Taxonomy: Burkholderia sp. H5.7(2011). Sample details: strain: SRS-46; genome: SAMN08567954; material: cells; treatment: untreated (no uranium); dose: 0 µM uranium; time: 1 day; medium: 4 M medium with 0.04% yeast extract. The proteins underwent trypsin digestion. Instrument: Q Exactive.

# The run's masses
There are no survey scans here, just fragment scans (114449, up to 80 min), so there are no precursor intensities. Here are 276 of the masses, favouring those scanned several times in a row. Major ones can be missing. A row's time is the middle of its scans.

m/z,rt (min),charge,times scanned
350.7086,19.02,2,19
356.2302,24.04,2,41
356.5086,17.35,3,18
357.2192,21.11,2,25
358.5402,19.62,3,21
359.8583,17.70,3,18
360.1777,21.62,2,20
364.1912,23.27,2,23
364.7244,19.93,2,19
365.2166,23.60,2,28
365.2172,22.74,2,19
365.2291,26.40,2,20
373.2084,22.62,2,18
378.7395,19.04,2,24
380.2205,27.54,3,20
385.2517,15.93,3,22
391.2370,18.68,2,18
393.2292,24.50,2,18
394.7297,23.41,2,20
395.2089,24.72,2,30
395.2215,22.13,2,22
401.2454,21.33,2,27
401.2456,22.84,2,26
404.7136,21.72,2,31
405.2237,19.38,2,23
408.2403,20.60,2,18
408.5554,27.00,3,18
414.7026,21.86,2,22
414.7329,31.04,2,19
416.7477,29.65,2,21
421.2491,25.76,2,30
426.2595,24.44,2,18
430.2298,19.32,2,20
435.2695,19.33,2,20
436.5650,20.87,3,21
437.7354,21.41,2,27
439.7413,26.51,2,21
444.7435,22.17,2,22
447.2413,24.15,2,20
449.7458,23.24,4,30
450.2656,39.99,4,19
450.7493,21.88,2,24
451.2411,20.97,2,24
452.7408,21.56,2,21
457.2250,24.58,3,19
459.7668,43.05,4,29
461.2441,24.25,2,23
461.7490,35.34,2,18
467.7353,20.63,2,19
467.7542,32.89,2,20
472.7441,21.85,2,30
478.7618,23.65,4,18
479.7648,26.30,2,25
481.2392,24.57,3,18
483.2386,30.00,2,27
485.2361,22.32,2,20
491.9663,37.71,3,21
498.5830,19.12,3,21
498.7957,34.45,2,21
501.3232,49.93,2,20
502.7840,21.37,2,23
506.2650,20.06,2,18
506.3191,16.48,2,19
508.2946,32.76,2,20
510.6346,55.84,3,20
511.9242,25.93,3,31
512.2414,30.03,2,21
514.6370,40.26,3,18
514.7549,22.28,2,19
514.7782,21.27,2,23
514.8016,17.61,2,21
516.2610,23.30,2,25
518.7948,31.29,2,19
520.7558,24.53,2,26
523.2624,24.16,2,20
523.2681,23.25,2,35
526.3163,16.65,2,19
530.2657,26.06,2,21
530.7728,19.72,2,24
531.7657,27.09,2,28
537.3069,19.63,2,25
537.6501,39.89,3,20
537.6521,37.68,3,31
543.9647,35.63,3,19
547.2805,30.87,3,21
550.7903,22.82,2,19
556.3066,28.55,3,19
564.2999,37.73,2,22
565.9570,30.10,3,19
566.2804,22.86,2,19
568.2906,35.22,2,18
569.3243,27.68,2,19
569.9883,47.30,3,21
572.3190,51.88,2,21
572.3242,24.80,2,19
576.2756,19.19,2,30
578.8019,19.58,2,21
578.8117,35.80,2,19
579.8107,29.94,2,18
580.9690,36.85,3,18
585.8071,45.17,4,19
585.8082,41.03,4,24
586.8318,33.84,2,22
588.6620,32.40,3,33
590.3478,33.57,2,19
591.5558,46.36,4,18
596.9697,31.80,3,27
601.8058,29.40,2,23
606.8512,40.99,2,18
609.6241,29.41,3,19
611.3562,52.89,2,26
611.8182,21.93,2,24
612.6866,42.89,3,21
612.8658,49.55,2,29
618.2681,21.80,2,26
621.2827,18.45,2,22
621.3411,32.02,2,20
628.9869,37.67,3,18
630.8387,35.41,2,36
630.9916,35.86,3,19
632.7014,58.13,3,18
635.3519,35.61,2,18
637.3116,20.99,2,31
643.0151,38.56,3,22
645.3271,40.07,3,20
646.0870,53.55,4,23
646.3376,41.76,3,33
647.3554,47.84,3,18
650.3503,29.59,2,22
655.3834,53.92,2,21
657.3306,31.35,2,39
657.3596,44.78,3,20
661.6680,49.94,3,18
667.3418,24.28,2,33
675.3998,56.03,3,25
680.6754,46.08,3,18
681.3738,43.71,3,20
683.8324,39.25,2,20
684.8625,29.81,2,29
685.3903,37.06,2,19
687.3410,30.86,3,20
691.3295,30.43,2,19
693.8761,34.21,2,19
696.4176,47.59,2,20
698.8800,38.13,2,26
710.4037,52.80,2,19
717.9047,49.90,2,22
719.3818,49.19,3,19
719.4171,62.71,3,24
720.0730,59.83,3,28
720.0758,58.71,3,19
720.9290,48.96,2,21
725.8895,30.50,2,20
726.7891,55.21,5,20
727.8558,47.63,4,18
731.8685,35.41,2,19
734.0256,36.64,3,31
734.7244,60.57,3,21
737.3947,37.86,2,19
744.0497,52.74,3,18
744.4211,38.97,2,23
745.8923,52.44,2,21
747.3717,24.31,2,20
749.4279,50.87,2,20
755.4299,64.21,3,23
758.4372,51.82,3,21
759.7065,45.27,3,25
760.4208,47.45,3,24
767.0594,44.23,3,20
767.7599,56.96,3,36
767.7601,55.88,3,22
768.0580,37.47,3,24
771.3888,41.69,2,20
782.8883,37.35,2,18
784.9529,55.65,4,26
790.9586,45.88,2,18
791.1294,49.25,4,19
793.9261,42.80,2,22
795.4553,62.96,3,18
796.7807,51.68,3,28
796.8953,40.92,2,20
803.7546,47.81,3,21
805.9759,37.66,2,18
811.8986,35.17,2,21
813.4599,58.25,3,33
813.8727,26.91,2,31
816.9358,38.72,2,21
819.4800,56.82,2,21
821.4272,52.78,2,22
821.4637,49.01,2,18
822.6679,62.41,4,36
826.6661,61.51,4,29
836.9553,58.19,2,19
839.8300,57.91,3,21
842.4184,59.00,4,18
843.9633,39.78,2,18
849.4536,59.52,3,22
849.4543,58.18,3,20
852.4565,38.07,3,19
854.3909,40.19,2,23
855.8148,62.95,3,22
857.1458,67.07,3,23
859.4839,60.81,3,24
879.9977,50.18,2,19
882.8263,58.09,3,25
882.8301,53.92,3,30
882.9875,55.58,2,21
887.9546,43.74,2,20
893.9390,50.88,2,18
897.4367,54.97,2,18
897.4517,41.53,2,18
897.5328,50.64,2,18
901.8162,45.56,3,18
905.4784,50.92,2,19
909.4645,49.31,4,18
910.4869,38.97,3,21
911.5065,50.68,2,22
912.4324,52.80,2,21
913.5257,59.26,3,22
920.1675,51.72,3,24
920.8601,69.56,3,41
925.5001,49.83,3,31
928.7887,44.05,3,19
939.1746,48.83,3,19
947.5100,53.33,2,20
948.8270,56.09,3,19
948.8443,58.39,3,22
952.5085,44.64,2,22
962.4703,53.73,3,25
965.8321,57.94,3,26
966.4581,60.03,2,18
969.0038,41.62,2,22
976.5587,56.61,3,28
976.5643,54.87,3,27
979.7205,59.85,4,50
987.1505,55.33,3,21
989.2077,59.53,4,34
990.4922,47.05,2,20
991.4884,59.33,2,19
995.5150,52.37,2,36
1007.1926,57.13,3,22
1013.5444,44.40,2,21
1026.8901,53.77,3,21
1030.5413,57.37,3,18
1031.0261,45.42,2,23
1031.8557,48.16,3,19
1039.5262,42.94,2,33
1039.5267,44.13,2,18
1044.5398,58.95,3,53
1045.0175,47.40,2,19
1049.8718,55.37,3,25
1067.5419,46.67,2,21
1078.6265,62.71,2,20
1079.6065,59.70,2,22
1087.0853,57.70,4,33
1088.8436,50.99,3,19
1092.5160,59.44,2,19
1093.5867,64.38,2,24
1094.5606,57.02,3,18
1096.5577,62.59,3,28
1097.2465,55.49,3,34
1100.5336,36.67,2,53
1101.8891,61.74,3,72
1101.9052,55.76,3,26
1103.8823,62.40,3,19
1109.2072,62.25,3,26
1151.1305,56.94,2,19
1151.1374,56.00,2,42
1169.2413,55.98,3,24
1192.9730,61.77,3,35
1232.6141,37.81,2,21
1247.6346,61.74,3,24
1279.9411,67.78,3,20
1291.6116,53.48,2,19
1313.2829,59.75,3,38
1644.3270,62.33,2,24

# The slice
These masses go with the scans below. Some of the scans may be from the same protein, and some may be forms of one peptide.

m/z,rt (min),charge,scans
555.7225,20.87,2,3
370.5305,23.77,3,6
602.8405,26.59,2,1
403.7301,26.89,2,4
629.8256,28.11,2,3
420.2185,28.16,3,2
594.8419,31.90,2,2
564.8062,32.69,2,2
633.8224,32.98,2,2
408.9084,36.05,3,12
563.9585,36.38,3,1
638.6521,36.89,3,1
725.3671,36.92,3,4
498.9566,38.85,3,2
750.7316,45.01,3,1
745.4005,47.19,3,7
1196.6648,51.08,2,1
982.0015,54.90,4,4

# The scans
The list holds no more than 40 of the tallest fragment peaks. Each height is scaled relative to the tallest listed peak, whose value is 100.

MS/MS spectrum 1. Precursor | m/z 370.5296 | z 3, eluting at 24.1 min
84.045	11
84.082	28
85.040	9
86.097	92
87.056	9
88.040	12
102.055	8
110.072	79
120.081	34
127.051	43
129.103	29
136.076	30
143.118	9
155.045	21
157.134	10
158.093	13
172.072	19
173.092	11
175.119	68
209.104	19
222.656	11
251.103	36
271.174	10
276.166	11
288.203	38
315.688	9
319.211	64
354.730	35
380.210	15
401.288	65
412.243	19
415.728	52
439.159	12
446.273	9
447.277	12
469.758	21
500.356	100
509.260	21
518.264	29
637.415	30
Annotated peaks:
  86.097 immonium L/I
  87.056 immonium N
  88.040 immonium D
  110.072 immonium H
  155.045 b2-NH3
  158.093 y1-NH3
  172.072 b2
  175.119 y1
  209.104 internal AH
  271.174 y2-NH3
  288.203 y2
  319.211 y5++
  354.730 y6++
  401.288 y3
  412.243 y7++
  439.159 internal DDAH
  469.758 y8++
  500.356 y4
  518.264 y9-NH3++
  637.415 y5
Leading candidate: GNDDAHVILR
Confidence: confident, 99%

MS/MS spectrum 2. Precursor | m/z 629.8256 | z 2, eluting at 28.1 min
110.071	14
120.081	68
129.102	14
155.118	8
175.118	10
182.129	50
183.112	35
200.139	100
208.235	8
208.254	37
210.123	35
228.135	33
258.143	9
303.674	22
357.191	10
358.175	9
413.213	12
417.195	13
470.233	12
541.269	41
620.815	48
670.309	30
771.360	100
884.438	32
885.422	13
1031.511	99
Annotated peaks:
  110.071 immonium H
  120.081 immonium F
  175.118 y1
  200.139 a2
  210.123 b2-H2O
  228.135 b2
  357.191 b3-H2O
  358.175 b3-NH3
  620.815 p-H2O++
  771.360 b6
  884.438 b7
  1031.511 y8
Leading candidate: NIFMQHLAER
Confidence: fairly confident, 90%

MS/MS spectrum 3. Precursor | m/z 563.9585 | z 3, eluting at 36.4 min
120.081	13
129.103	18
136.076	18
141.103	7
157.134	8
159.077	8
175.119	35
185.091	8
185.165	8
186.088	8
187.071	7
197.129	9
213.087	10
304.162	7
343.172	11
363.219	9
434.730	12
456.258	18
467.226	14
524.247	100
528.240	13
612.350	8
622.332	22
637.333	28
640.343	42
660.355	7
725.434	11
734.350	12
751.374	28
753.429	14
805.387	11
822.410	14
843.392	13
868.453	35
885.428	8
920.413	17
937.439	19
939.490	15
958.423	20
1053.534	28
Annotated peaks:
  136.076 immonium Y
  159.077 a2
  175.119 y1
  185.091 internal PS
  186.088 internal AN
  187.071 b2
  304.162 y2
  343.172 b3
  434.730 b8++
  456.258 b4
  467.226 y3
  524.247 y4
  612.350 a6
  622.332 b6-H2O
  637.333 y5
  640.343 b6
  725.434 a7
  734.350 y6-NH3
  751.374 y6
  753.429 b7
  805.387 y7-NH3
  822.410 y7
  868.453 b8
  920.413 y8-NH3
  937.439 y8
  939.490 b9
  1053.534 b10
Leading candidate: ADRLPSLDANLGYER
Confidence: confident, 99%

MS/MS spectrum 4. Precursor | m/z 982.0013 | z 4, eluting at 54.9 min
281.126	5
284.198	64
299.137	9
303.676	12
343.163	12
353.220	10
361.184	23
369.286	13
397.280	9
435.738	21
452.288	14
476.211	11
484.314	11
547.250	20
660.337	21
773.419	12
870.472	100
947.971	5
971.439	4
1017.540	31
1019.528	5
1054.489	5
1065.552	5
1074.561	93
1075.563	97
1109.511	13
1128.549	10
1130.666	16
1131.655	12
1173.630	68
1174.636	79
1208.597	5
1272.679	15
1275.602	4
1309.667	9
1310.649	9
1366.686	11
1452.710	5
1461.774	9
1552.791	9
Annotated peaks: no ion series assigned
Leading candidate: none found

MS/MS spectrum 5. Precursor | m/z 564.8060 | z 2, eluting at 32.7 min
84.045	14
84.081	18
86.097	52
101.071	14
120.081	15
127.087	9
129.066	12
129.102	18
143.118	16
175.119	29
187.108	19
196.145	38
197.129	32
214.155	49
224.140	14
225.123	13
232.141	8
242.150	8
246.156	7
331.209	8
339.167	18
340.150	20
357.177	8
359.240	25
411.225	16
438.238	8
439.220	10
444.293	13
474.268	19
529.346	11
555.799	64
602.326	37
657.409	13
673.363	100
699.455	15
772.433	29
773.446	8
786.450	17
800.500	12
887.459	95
Annotated peaks:
  84.045 immonium Q-NH3
  86.097 immonium L/I
  101.071 a1
  175.119 y1
  214.155 a2
  224.140 b2-H2O
  225.123 b2-NH3
  242.150 b2
  246.156 y2
  339.167 b3-H2O
  340.150 b3-NH3
  357.177 b3
  359.240 y3
  438.238 b4-H2O
  439.220 b4-NH3
  474.268 y4
  555.799 p-H2O++
  602.326 y5
  673.363 y6
  772.433 y7
  887.459 y8
Leading candidate: QIDVAQDLAR
Confidence: confident, 99%

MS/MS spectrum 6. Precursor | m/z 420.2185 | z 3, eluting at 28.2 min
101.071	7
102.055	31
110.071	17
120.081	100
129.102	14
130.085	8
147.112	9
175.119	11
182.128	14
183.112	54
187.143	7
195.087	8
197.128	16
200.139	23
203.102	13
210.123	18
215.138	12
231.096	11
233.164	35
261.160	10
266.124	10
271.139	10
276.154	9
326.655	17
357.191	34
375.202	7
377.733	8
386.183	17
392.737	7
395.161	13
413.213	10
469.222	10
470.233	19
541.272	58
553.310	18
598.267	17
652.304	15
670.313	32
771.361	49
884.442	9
The same neutral mass as scan 2, at another charge and at about the same time. Recurring here: that scan's b6, b7 and y1.
Annotated peaks:
  101.071 immonium Q
  102.055 immonium E
  110.071 immonium H
  120.081 immonium F
  175.119 y1
  200.139 a2
  210.123 b2-H2O
  357.191 b3-H2O
  375.202 b3
  386.183 b6++
  771.361 b6
  884.442 b7
Leading candidate: NIFMQHLAER
Confidence: fairly confident, 90%

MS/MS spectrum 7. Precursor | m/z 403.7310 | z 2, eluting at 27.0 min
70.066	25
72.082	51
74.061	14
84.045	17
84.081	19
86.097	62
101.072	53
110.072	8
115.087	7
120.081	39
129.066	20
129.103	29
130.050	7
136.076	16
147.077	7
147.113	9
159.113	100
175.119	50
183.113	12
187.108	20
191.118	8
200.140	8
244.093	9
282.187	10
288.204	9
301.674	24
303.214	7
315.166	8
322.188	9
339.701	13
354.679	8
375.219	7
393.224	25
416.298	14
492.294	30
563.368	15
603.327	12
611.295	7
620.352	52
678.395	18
Annotated peaks:
  72.082 immonium V
  84.045 immonium Q-NH3
  101.072 immonium Q
  120.081 immonium F
  159.113 a2
  175.119 y1
  187.108 b2
  315.166 b3
  322.188 y2
  393.224 y3
  492.294 y4
  603.327 y5-NH3
  620.352 y5
Leading candidate: SVQVAFR
Confidence: confident, 98%

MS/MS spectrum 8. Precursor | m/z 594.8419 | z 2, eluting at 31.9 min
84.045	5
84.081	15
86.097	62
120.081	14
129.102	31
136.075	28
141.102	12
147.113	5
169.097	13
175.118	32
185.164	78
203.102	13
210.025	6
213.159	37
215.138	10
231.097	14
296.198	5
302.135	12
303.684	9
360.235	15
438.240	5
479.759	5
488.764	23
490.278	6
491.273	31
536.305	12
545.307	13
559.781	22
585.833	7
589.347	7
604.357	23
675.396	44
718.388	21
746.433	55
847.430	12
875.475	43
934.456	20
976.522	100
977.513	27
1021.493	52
Annotated peaks:
  84.045 immonium E-H2O
  84.081 immonium K-NH3
  86.097 immonium L/I
  175.118 y1
  185.164 a2
  203.102 internal TE-CO
  213.159 b2
  215.138 internal LT
  231.097 internal TE
  296.198 b3-H2O
  302.135 internal TEA
  360.235 y3
  438.240 y8++
  479.759 y9-H2O++
  488.764 y9++
  491.273 y4
  536.305 y10-H2O++
  545.307 y10++
  585.833 p-H2O++
  604.357 y5
  675.396 y6
  746.433 y7
  875.475 y8
  976.522 y9
Leading candidate: VLTEAAIMGKR
Confidence: confident, 99%

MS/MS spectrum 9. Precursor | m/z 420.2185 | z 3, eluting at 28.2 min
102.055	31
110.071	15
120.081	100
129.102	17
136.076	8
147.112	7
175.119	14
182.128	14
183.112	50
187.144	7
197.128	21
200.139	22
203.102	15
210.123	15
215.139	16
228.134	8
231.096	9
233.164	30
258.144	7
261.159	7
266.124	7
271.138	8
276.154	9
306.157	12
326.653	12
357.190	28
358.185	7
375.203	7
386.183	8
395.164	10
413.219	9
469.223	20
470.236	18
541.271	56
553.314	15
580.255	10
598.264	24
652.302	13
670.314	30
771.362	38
Same precursor as scan 6 and at about the same time. The peaks in common include that scan's b3, b6, b6++ and y1.
Annotated peaks:
  102.055 immonium E
  110.071 immonium H
  120.081 immonium F
  175.119 y1
  200.139 a2
  210.123 b2-H2O
  228.134 b2
  357.190 b3-H2O
  375.203 b3
  386.183 b6++
  771.362 b6
Leading candidate: NIFMQHLAER
Confidence: fairly confident, 90%

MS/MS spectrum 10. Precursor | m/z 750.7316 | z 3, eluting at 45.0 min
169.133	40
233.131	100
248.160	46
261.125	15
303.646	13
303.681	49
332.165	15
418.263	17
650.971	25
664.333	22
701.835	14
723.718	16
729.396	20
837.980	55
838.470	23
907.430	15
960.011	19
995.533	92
Annotated peaks:
  233.131 a2
  248.160 y2
  261.125 b2
  332.165 b3
  418.263 y4
  729.396 p-CH4SO+++
  837.980 y15++
  960.011 y17++
  995.533 y18++
Leading candidate: M(ox)IAEDKRPASYDNVLLGITK
Confidence: fairly confident, 90%

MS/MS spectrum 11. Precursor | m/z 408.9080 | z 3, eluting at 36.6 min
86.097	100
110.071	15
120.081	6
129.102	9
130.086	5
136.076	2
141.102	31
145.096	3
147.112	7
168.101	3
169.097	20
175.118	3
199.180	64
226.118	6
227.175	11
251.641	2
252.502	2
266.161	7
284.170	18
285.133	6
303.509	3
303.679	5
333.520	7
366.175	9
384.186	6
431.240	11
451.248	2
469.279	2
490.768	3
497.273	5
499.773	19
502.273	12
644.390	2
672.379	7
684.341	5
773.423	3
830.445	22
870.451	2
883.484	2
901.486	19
Annotated peaks:
  86.097 immonium L/I
  110.071 immonium H
  120.081 immonium F
  129.102 y1-H2O
  130.086 y1-NH3
  141.102 internal PA-CO
  147.112 y1
  169.097 internal PA
  199.180 a2
  226.118 internal PAG
  227.175 b2
  251.641 y4++
  266.161 y2-H2O
  284.170 y2
  285.133 internal FH
  333.520 y10+++
  384.186 internal PAGTG
  431.240 y3
  451.248 y9++
  490.768 y10-H2O++
  497.273 internal PAGTGL
  499.773 y10++
  502.273 y4
  672.379 y6
  773.423 y7
  830.445 y8
  883.484 y9-H2O
  901.486 y9
Leading candidate: LIPAGTGLAFHK
Confidence: confident, 99%

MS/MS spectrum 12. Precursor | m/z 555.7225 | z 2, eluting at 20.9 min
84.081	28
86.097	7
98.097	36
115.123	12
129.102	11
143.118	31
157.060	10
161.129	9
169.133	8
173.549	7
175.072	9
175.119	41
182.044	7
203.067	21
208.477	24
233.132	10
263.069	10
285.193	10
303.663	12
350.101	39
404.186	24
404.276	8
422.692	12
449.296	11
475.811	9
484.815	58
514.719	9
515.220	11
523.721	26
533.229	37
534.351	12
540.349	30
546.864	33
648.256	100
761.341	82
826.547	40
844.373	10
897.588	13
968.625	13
Annotated peaks:
  86.097 immonium L/I
  175.072 a2
  175.119 y1
  203.067 b2
  263.069 internal DM(ox)
  350.101 b3
  404.186 y3
  515.220 y4-H2O
  523.721 p-CH4SO++
  533.229 y4
  648.256 y5
  761.341 y6
  844.373 y7-CH4SO
Leading candidate: SDM(ox)LDENDR
Confidence: confident, 99%

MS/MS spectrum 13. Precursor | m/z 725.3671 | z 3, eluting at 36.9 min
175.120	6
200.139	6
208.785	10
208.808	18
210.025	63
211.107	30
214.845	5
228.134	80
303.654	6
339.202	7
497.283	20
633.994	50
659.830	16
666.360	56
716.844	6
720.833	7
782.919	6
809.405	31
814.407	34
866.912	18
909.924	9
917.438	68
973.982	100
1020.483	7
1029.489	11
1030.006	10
Annotated peaks:
  175.120 y1
  200.139 a2
  211.107 b2-NH3
  228.134 b2
  666.360 y11++
  809.405 y14++
  814.407 y7
  866.912 y15++
  917.438 y16++
  973.982 y17++
  1029.489 y18-NH3++
Leading candidate: VQITDNGDTRFIPGEQVER
Confidence: fairly confident, 90%

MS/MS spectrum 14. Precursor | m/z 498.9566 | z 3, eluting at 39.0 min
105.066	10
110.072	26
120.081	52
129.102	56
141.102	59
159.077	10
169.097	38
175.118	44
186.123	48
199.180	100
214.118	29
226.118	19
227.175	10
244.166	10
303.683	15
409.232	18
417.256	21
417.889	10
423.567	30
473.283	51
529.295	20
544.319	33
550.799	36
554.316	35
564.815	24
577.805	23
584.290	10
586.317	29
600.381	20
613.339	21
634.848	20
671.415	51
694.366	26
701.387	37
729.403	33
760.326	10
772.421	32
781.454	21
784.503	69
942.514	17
Compared with scan 11, this peptide measures about 270.15 Da heavier. Recurring here: scan 11's b2. Moved by the same mass: that scan's y1 to 417.256 (y3 here), y2 to 554.316 (y4 here), y3 to 701.387 (y5 here), y4 to 772.421 (y6 here), y6 to 942.514 (y8 here).
Annotated peaks:
  110.072 immonium H
  120.081 immonium F
  175.118 y1
  199.180 a2
  226.118 internal PAG
  227.175 b2
  417.256 y3
  423.567 y12+++
  550.799 y10++
  554.316 y4
  577.805 y11-NH3++
  586.317 y11++
  634.848 y12++
  701.387 y5
  772.421 y6
  942.514 y8
Leading candidate: LIPAGTGLAFHK(carb)AR
Confidence: fairly confident, 90%

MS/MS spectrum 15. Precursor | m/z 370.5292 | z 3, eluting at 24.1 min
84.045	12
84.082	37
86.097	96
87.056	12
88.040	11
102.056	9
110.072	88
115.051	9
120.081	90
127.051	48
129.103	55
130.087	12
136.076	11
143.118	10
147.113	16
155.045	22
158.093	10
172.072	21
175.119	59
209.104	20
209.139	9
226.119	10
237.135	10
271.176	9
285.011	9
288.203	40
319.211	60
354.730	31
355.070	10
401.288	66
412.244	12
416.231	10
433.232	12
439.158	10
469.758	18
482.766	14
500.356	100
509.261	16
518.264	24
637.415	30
The same precursor as scan 1 and at about the same time. Recurring here: that scan's y2, y3, y4, y5, y5++, y6++, y7++ and y8++.
Annotated peaks:
  86.097 immonium L/I
  87.056 immonium N
  88.040 immonium D
  110.072 immonium H
  155.045 b2-NH3
  158.093 y1-NH3
  172.072 b2
  175.119 y1
  209.104 internal AH
  209.139 internal HV-CO
  237.135 internal HV
  271.176 y2-NH3
  288.203 y2
  319.211 y5++
  354.730 y6++
  401.288 y3
  412.244 y7++
  439.158 internal DDAH
  469.758 y8++
  500.356 y4
  518.264 y9-NH3++
  637.415 y5
Leading candidate: GNDDAHVILR
Confidence: confident, 99%

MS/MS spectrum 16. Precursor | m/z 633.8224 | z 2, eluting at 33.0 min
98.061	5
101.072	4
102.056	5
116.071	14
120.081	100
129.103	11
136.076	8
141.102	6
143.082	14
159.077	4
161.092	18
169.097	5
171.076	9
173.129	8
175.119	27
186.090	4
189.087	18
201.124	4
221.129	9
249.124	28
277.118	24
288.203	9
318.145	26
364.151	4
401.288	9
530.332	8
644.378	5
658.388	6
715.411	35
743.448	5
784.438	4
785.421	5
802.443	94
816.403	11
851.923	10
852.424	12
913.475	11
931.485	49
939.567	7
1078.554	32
Annotated peaks:
  101.072 immonium Q
  102.056 immonium E
  120.081 immonium F
  161.092 a2
  171.076 b2-H2O
  175.119 y1
  186.090 internal GQ
  189.087 b2
  221.129 internal TF-CO
  249.124 internal TF
  277.118 internal FE
  288.203 y2
  318.145 b3-H2O
  364.151 internal FES
  401.288 y3
  530.332 y4
  658.388 y5
  715.411 y6
  784.438 y7-H2O
  785.421 y7-NH3
  802.443 y7
  913.475 y8-H2O
  931.485 y8
  1078.554 y9
Leading candidate: STFESGQELIR
Confidence: confident, 99%

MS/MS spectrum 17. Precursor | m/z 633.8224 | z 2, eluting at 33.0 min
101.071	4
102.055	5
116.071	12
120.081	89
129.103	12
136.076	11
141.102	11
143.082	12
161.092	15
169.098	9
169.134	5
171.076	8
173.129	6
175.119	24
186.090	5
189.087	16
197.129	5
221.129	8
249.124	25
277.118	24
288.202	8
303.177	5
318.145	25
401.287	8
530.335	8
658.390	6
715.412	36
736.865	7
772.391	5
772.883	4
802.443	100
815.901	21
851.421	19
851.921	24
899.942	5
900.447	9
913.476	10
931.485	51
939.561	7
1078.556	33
Same precursor as scan 16 and at about the same time. Recurring here: that scan's y2, y3, y4, y5, y6, y7, y8 and y9.
Annotated peaks:
  101.071 immonium Q
  102.055 immonium E
  120.081 immonium F
  161.092 a2
  171.076 b2-H2O
  175.119 y1
  189.087 b2
  221.129 internal TF-CO
  249.124 internal TF
  277.118 internal FE
  288.202 y2
  318.145 b3-H2O
  401.287 y3
  530.335 y4
  658.390 y5
  715.412 y6
  802.443 y7
  913.476 y8-H2O
  931.485 y8
  1078.556 y9
Leading candidate: STFESGQELIR
Confidence: confident, 99%

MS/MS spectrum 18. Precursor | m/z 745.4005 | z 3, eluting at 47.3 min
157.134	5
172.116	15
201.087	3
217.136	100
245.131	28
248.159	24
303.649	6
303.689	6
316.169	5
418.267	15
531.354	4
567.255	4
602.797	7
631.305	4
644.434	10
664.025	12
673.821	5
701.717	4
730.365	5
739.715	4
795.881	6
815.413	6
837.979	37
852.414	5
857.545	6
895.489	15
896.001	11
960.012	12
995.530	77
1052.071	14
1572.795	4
Compared with scan 10, this peptide measures about 15.99 Da lighter. Recurring here: that scan's y2, y4, y15++, y17++ and y18++. Shifted by that mass: scan 10's b2 to 245.131, b3 to 316.169.
Annotated peaks:
  201.087 internal AE
  217.136 a2
  245.131 b2
  248.159 y2
  316.169 b3
  418.267 y4
  531.354 y5
  644.434 y6
  664.025 y18+++
  701.717 y19+++
  739.715 p-NH3+++
  795.881 b14++
  837.979 y15++
  852.414 b15++
  857.545 y8
  895.489 y16++
  960.012 y17++
  995.530 y18++
  1052.071 y19++
Leading candidate: MIAEDKRPASYDNVLLGITK
Confidence: confident, 99%

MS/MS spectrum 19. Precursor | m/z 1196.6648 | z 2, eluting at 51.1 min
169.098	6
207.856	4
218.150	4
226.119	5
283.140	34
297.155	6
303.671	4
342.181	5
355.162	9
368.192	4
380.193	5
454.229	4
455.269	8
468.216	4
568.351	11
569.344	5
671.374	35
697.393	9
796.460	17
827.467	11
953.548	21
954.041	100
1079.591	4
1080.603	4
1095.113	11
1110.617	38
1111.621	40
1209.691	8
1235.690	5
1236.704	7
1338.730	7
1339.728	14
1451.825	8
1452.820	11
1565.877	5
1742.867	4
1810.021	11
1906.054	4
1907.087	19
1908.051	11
Annotated peaks:
  218.150 y2
  342.181 internal PPF
  355.162 internal PEQ
  454.229 internal VPEQ
  455.269 internal PPFL
  468.216 b5-NH3
  568.351 internal PPFLI
  671.374 y6
  697.393 internal PPFLIE
  827.467 y8
  953.548 y18++
  954.041 y18++ M+1
  1110.617 y11
  1111.621 y11 M+1
  1209.691 y12
  1338.730 y13
  1339.728 y13 M+1
  1451.825 y14
  1452.820 y14 M+1
  1906.054 y18
Leading candidate: TAPTNPPFLIEVPSVGVPEQVAK as its M+2 isotope
Confidence: leaning, 80%
Lower-ranked matches: TAPTN(deam)PPFLIEVPSVGVPEQVAK as its M+1 isotope (doubtful, 10%)
The 1 Da shift has two readings: isotope or deamidation.

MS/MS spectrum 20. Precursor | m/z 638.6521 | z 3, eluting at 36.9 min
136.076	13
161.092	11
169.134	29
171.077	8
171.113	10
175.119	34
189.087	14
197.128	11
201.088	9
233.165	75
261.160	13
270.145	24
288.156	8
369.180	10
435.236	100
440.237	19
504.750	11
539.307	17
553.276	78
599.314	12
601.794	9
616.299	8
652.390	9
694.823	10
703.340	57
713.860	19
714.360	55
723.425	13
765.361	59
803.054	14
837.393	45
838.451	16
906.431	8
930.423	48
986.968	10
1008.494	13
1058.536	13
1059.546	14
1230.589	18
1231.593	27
Annotated peaks:
  136.076 immonium Y
  161.092 a2
  171.077 b2-H2O
  175.119 y1
  189.087 b2
  270.145 b3-H2O
  288.156 b3
  369.180 internal PVGD
  440.237 y4
  539.307 y5
  652.390 y6
  713.860 y14++
  723.425 y7
  838.451 y8
  1058.536 y10
  1059.546 y10 M+1
  1230.589 y12
  1231.593 y12 M+1
Leading candidate: TSVAEPVGDGYDALVAGHR
Confidence: confident, 99%

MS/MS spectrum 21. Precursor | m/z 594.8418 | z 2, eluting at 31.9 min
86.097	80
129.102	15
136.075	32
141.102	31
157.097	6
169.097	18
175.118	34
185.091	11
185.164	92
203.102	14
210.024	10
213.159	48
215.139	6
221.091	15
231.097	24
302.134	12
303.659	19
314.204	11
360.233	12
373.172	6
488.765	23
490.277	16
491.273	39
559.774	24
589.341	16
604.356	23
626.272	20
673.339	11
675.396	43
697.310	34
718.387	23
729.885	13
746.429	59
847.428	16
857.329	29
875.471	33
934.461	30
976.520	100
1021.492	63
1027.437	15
Same precursor as scan 8 and at about the same time. The peaks in common include scan 8's y3, y4, y5, y6, y7, y8, y9 and y9++.
Annotated peaks:
  86.097 immonium L/I
  175.118 y1
  185.164 a2
  203.102 internal TE-CO
  213.159 b2
  215.139 internal LT
  231.097 internal TE
  302.134 internal TEA
  314.204 b3
  360.233 y3
  373.172 internal TEAA
  488.765 y9++
  491.273 y4
  604.356 y5
  675.396 y6
  746.429 y7
  875.471 y8
  976.520 y9
Leading candidate: VLTEAAIMGKR
Confidence: confident, 99%

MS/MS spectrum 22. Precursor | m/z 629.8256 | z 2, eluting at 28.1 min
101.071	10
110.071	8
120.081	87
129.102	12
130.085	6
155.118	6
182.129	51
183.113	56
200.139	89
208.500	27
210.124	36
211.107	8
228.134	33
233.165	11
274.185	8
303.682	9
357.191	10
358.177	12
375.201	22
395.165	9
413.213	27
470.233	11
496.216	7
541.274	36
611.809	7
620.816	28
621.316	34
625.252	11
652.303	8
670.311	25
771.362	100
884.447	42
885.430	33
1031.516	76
The same precursor as scan 2 and at about the same time. The peaks in common include scan 2's b2, b6, b7 and y8.
Annotated peaks:
  101.071 immonium Q
  110.071 immonium H
  120.081 immonium F
  200.139 a2
  210.124 b2-H2O
  211.107 b2-NH3
  228.134 b2
  357.191 b3-H2O
  358.177 b3-NH3
  375.201 b3
  620.816 p-H2O++
  621.316 p-NH3++
  771.362 b6
  884.447 b7
  1031.516 y8
Leading candidate: NIFMQHLAER
Confidence: fairly confident, 90%

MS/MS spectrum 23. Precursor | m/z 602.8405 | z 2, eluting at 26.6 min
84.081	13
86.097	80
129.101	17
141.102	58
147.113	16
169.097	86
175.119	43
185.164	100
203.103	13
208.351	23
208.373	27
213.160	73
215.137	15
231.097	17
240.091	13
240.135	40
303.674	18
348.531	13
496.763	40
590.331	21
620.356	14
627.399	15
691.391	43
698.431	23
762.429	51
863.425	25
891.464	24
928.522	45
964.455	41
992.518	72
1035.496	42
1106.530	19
Compared with scan 8, this peptide measures about 16.00 Da heavier. The peaks in common include that scan's b2 and y1. Shifted by that mass: scan 8's y5 to 620.356, y6 to 691.391, y7 to 762.429, y8 to 891.464, y9 to 992.518.
Annotated peaks:
  84.081 immonium K-NH3
  86.097 immonium L/I
  175.119 y1
  185.164 a2
  203.103 internal TE-CO
  213.160 b2
  215.137 internal LT
  231.097 internal TE
  496.763 y9++
  620.356 y5
  691.391 y6
  698.431 y7-CH4SO
  762.429 y7
  891.464 y8
  928.522 y9-CH4SO
  992.518 y9
Leading candidate: VLTEAAIM(ox)GKR
Confidence: confident, 99%

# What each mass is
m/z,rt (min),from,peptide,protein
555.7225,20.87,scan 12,SDM(ox)LDENDR,rpoC
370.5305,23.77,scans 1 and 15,GNDDAHVILR,Phospho-2-dehydro-3-deoxyheptonate aldolase (A0A2S8IX97)
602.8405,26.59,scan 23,VLTEAAIM(ox)GKR,rpoC
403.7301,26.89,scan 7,SVQVAFR,Multidrug transporter (A0A1B4LAS3)
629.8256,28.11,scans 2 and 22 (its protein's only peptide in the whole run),NIFMQHLAER,mhpA (rests on one peptide)
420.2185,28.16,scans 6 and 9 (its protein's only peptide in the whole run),NIFMQHLAER,mhpA (rests on one peptide)
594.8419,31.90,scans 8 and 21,VLTEAAIMGKR,rpoC
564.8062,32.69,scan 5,QIDVAQDLAR,Phospho-2-dehydro-3-deoxyheptonate aldolase (A0A2S8IX97)
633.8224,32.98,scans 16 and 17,STFESGQELIR,Multidrug transporter (A0A1B4LAS3)
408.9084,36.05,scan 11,LIPAGTGLAFHK,rpoC
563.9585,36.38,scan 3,ADRLPSLDANLGYER,Multidrug transporter (A0A1B4LAS3)
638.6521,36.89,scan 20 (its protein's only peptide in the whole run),TSVAEPVGDGYDALVAGHR,ABC-type transport auxiliary lipoprotein component domain-containing protein (A0A107FXX4) (rests on one peptide)
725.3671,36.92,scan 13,VQITDNGDTRFIPGEQVER,rpoC
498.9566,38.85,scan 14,LIPAGTGLAFHK(carb)AR,rpoC
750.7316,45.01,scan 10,M(ox)IAEDKRPASYDNVLLGITK,rpoC
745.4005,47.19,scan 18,MIAEDKRPASYDNVLLGITK,rpoC
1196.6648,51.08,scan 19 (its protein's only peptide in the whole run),TAPTNPPFLIEVPSVGVPEQVAK as its M+2 isotope (uncertain),ABC-type transport auxiliary lipoprotein component domain-containing protein (A0A107FXX4) (rests on one peptide)
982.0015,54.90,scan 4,unknown,-

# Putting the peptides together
- Scans 1, 5 and 15: 2 peptides of Phospho-2-dehydro-3-deoxyheptonate aldolase (C5615_10320, A0A2S8IX97, Burkholderia cepacia). These scans cover residues 245-254 and 299-308 of its 376 residues.
- Scans 3, 7, 16 and 17: 3 peptides of Multidrug transporter (WJ35_03795, A0A1B4LAS3, Burkholderia ubonensis). These scans cover residues 114-128, 391-397 and 450-460 of its 490 residues.
- Scans 8, 10, 11, 12, 13, 14, 18, 21 and 23: 6 peptides of DNA-directed RNA polymerase subunit beta' (rpoC, A0A2S8I1R0, Burkholderia cepacia). These scans cover residues 1270-1317, 1337-1347 and 1362-1375 of its 1415 residues.
- Scans 19 and 20: 2 peptides of ABC-type transport auxiliary lipoprotein component domain-containing protein (WL73_15525, A0A107FXX4, Burkholderia ubonensis). These scans cover residues 43-65 and 160-178 of its 238 residues.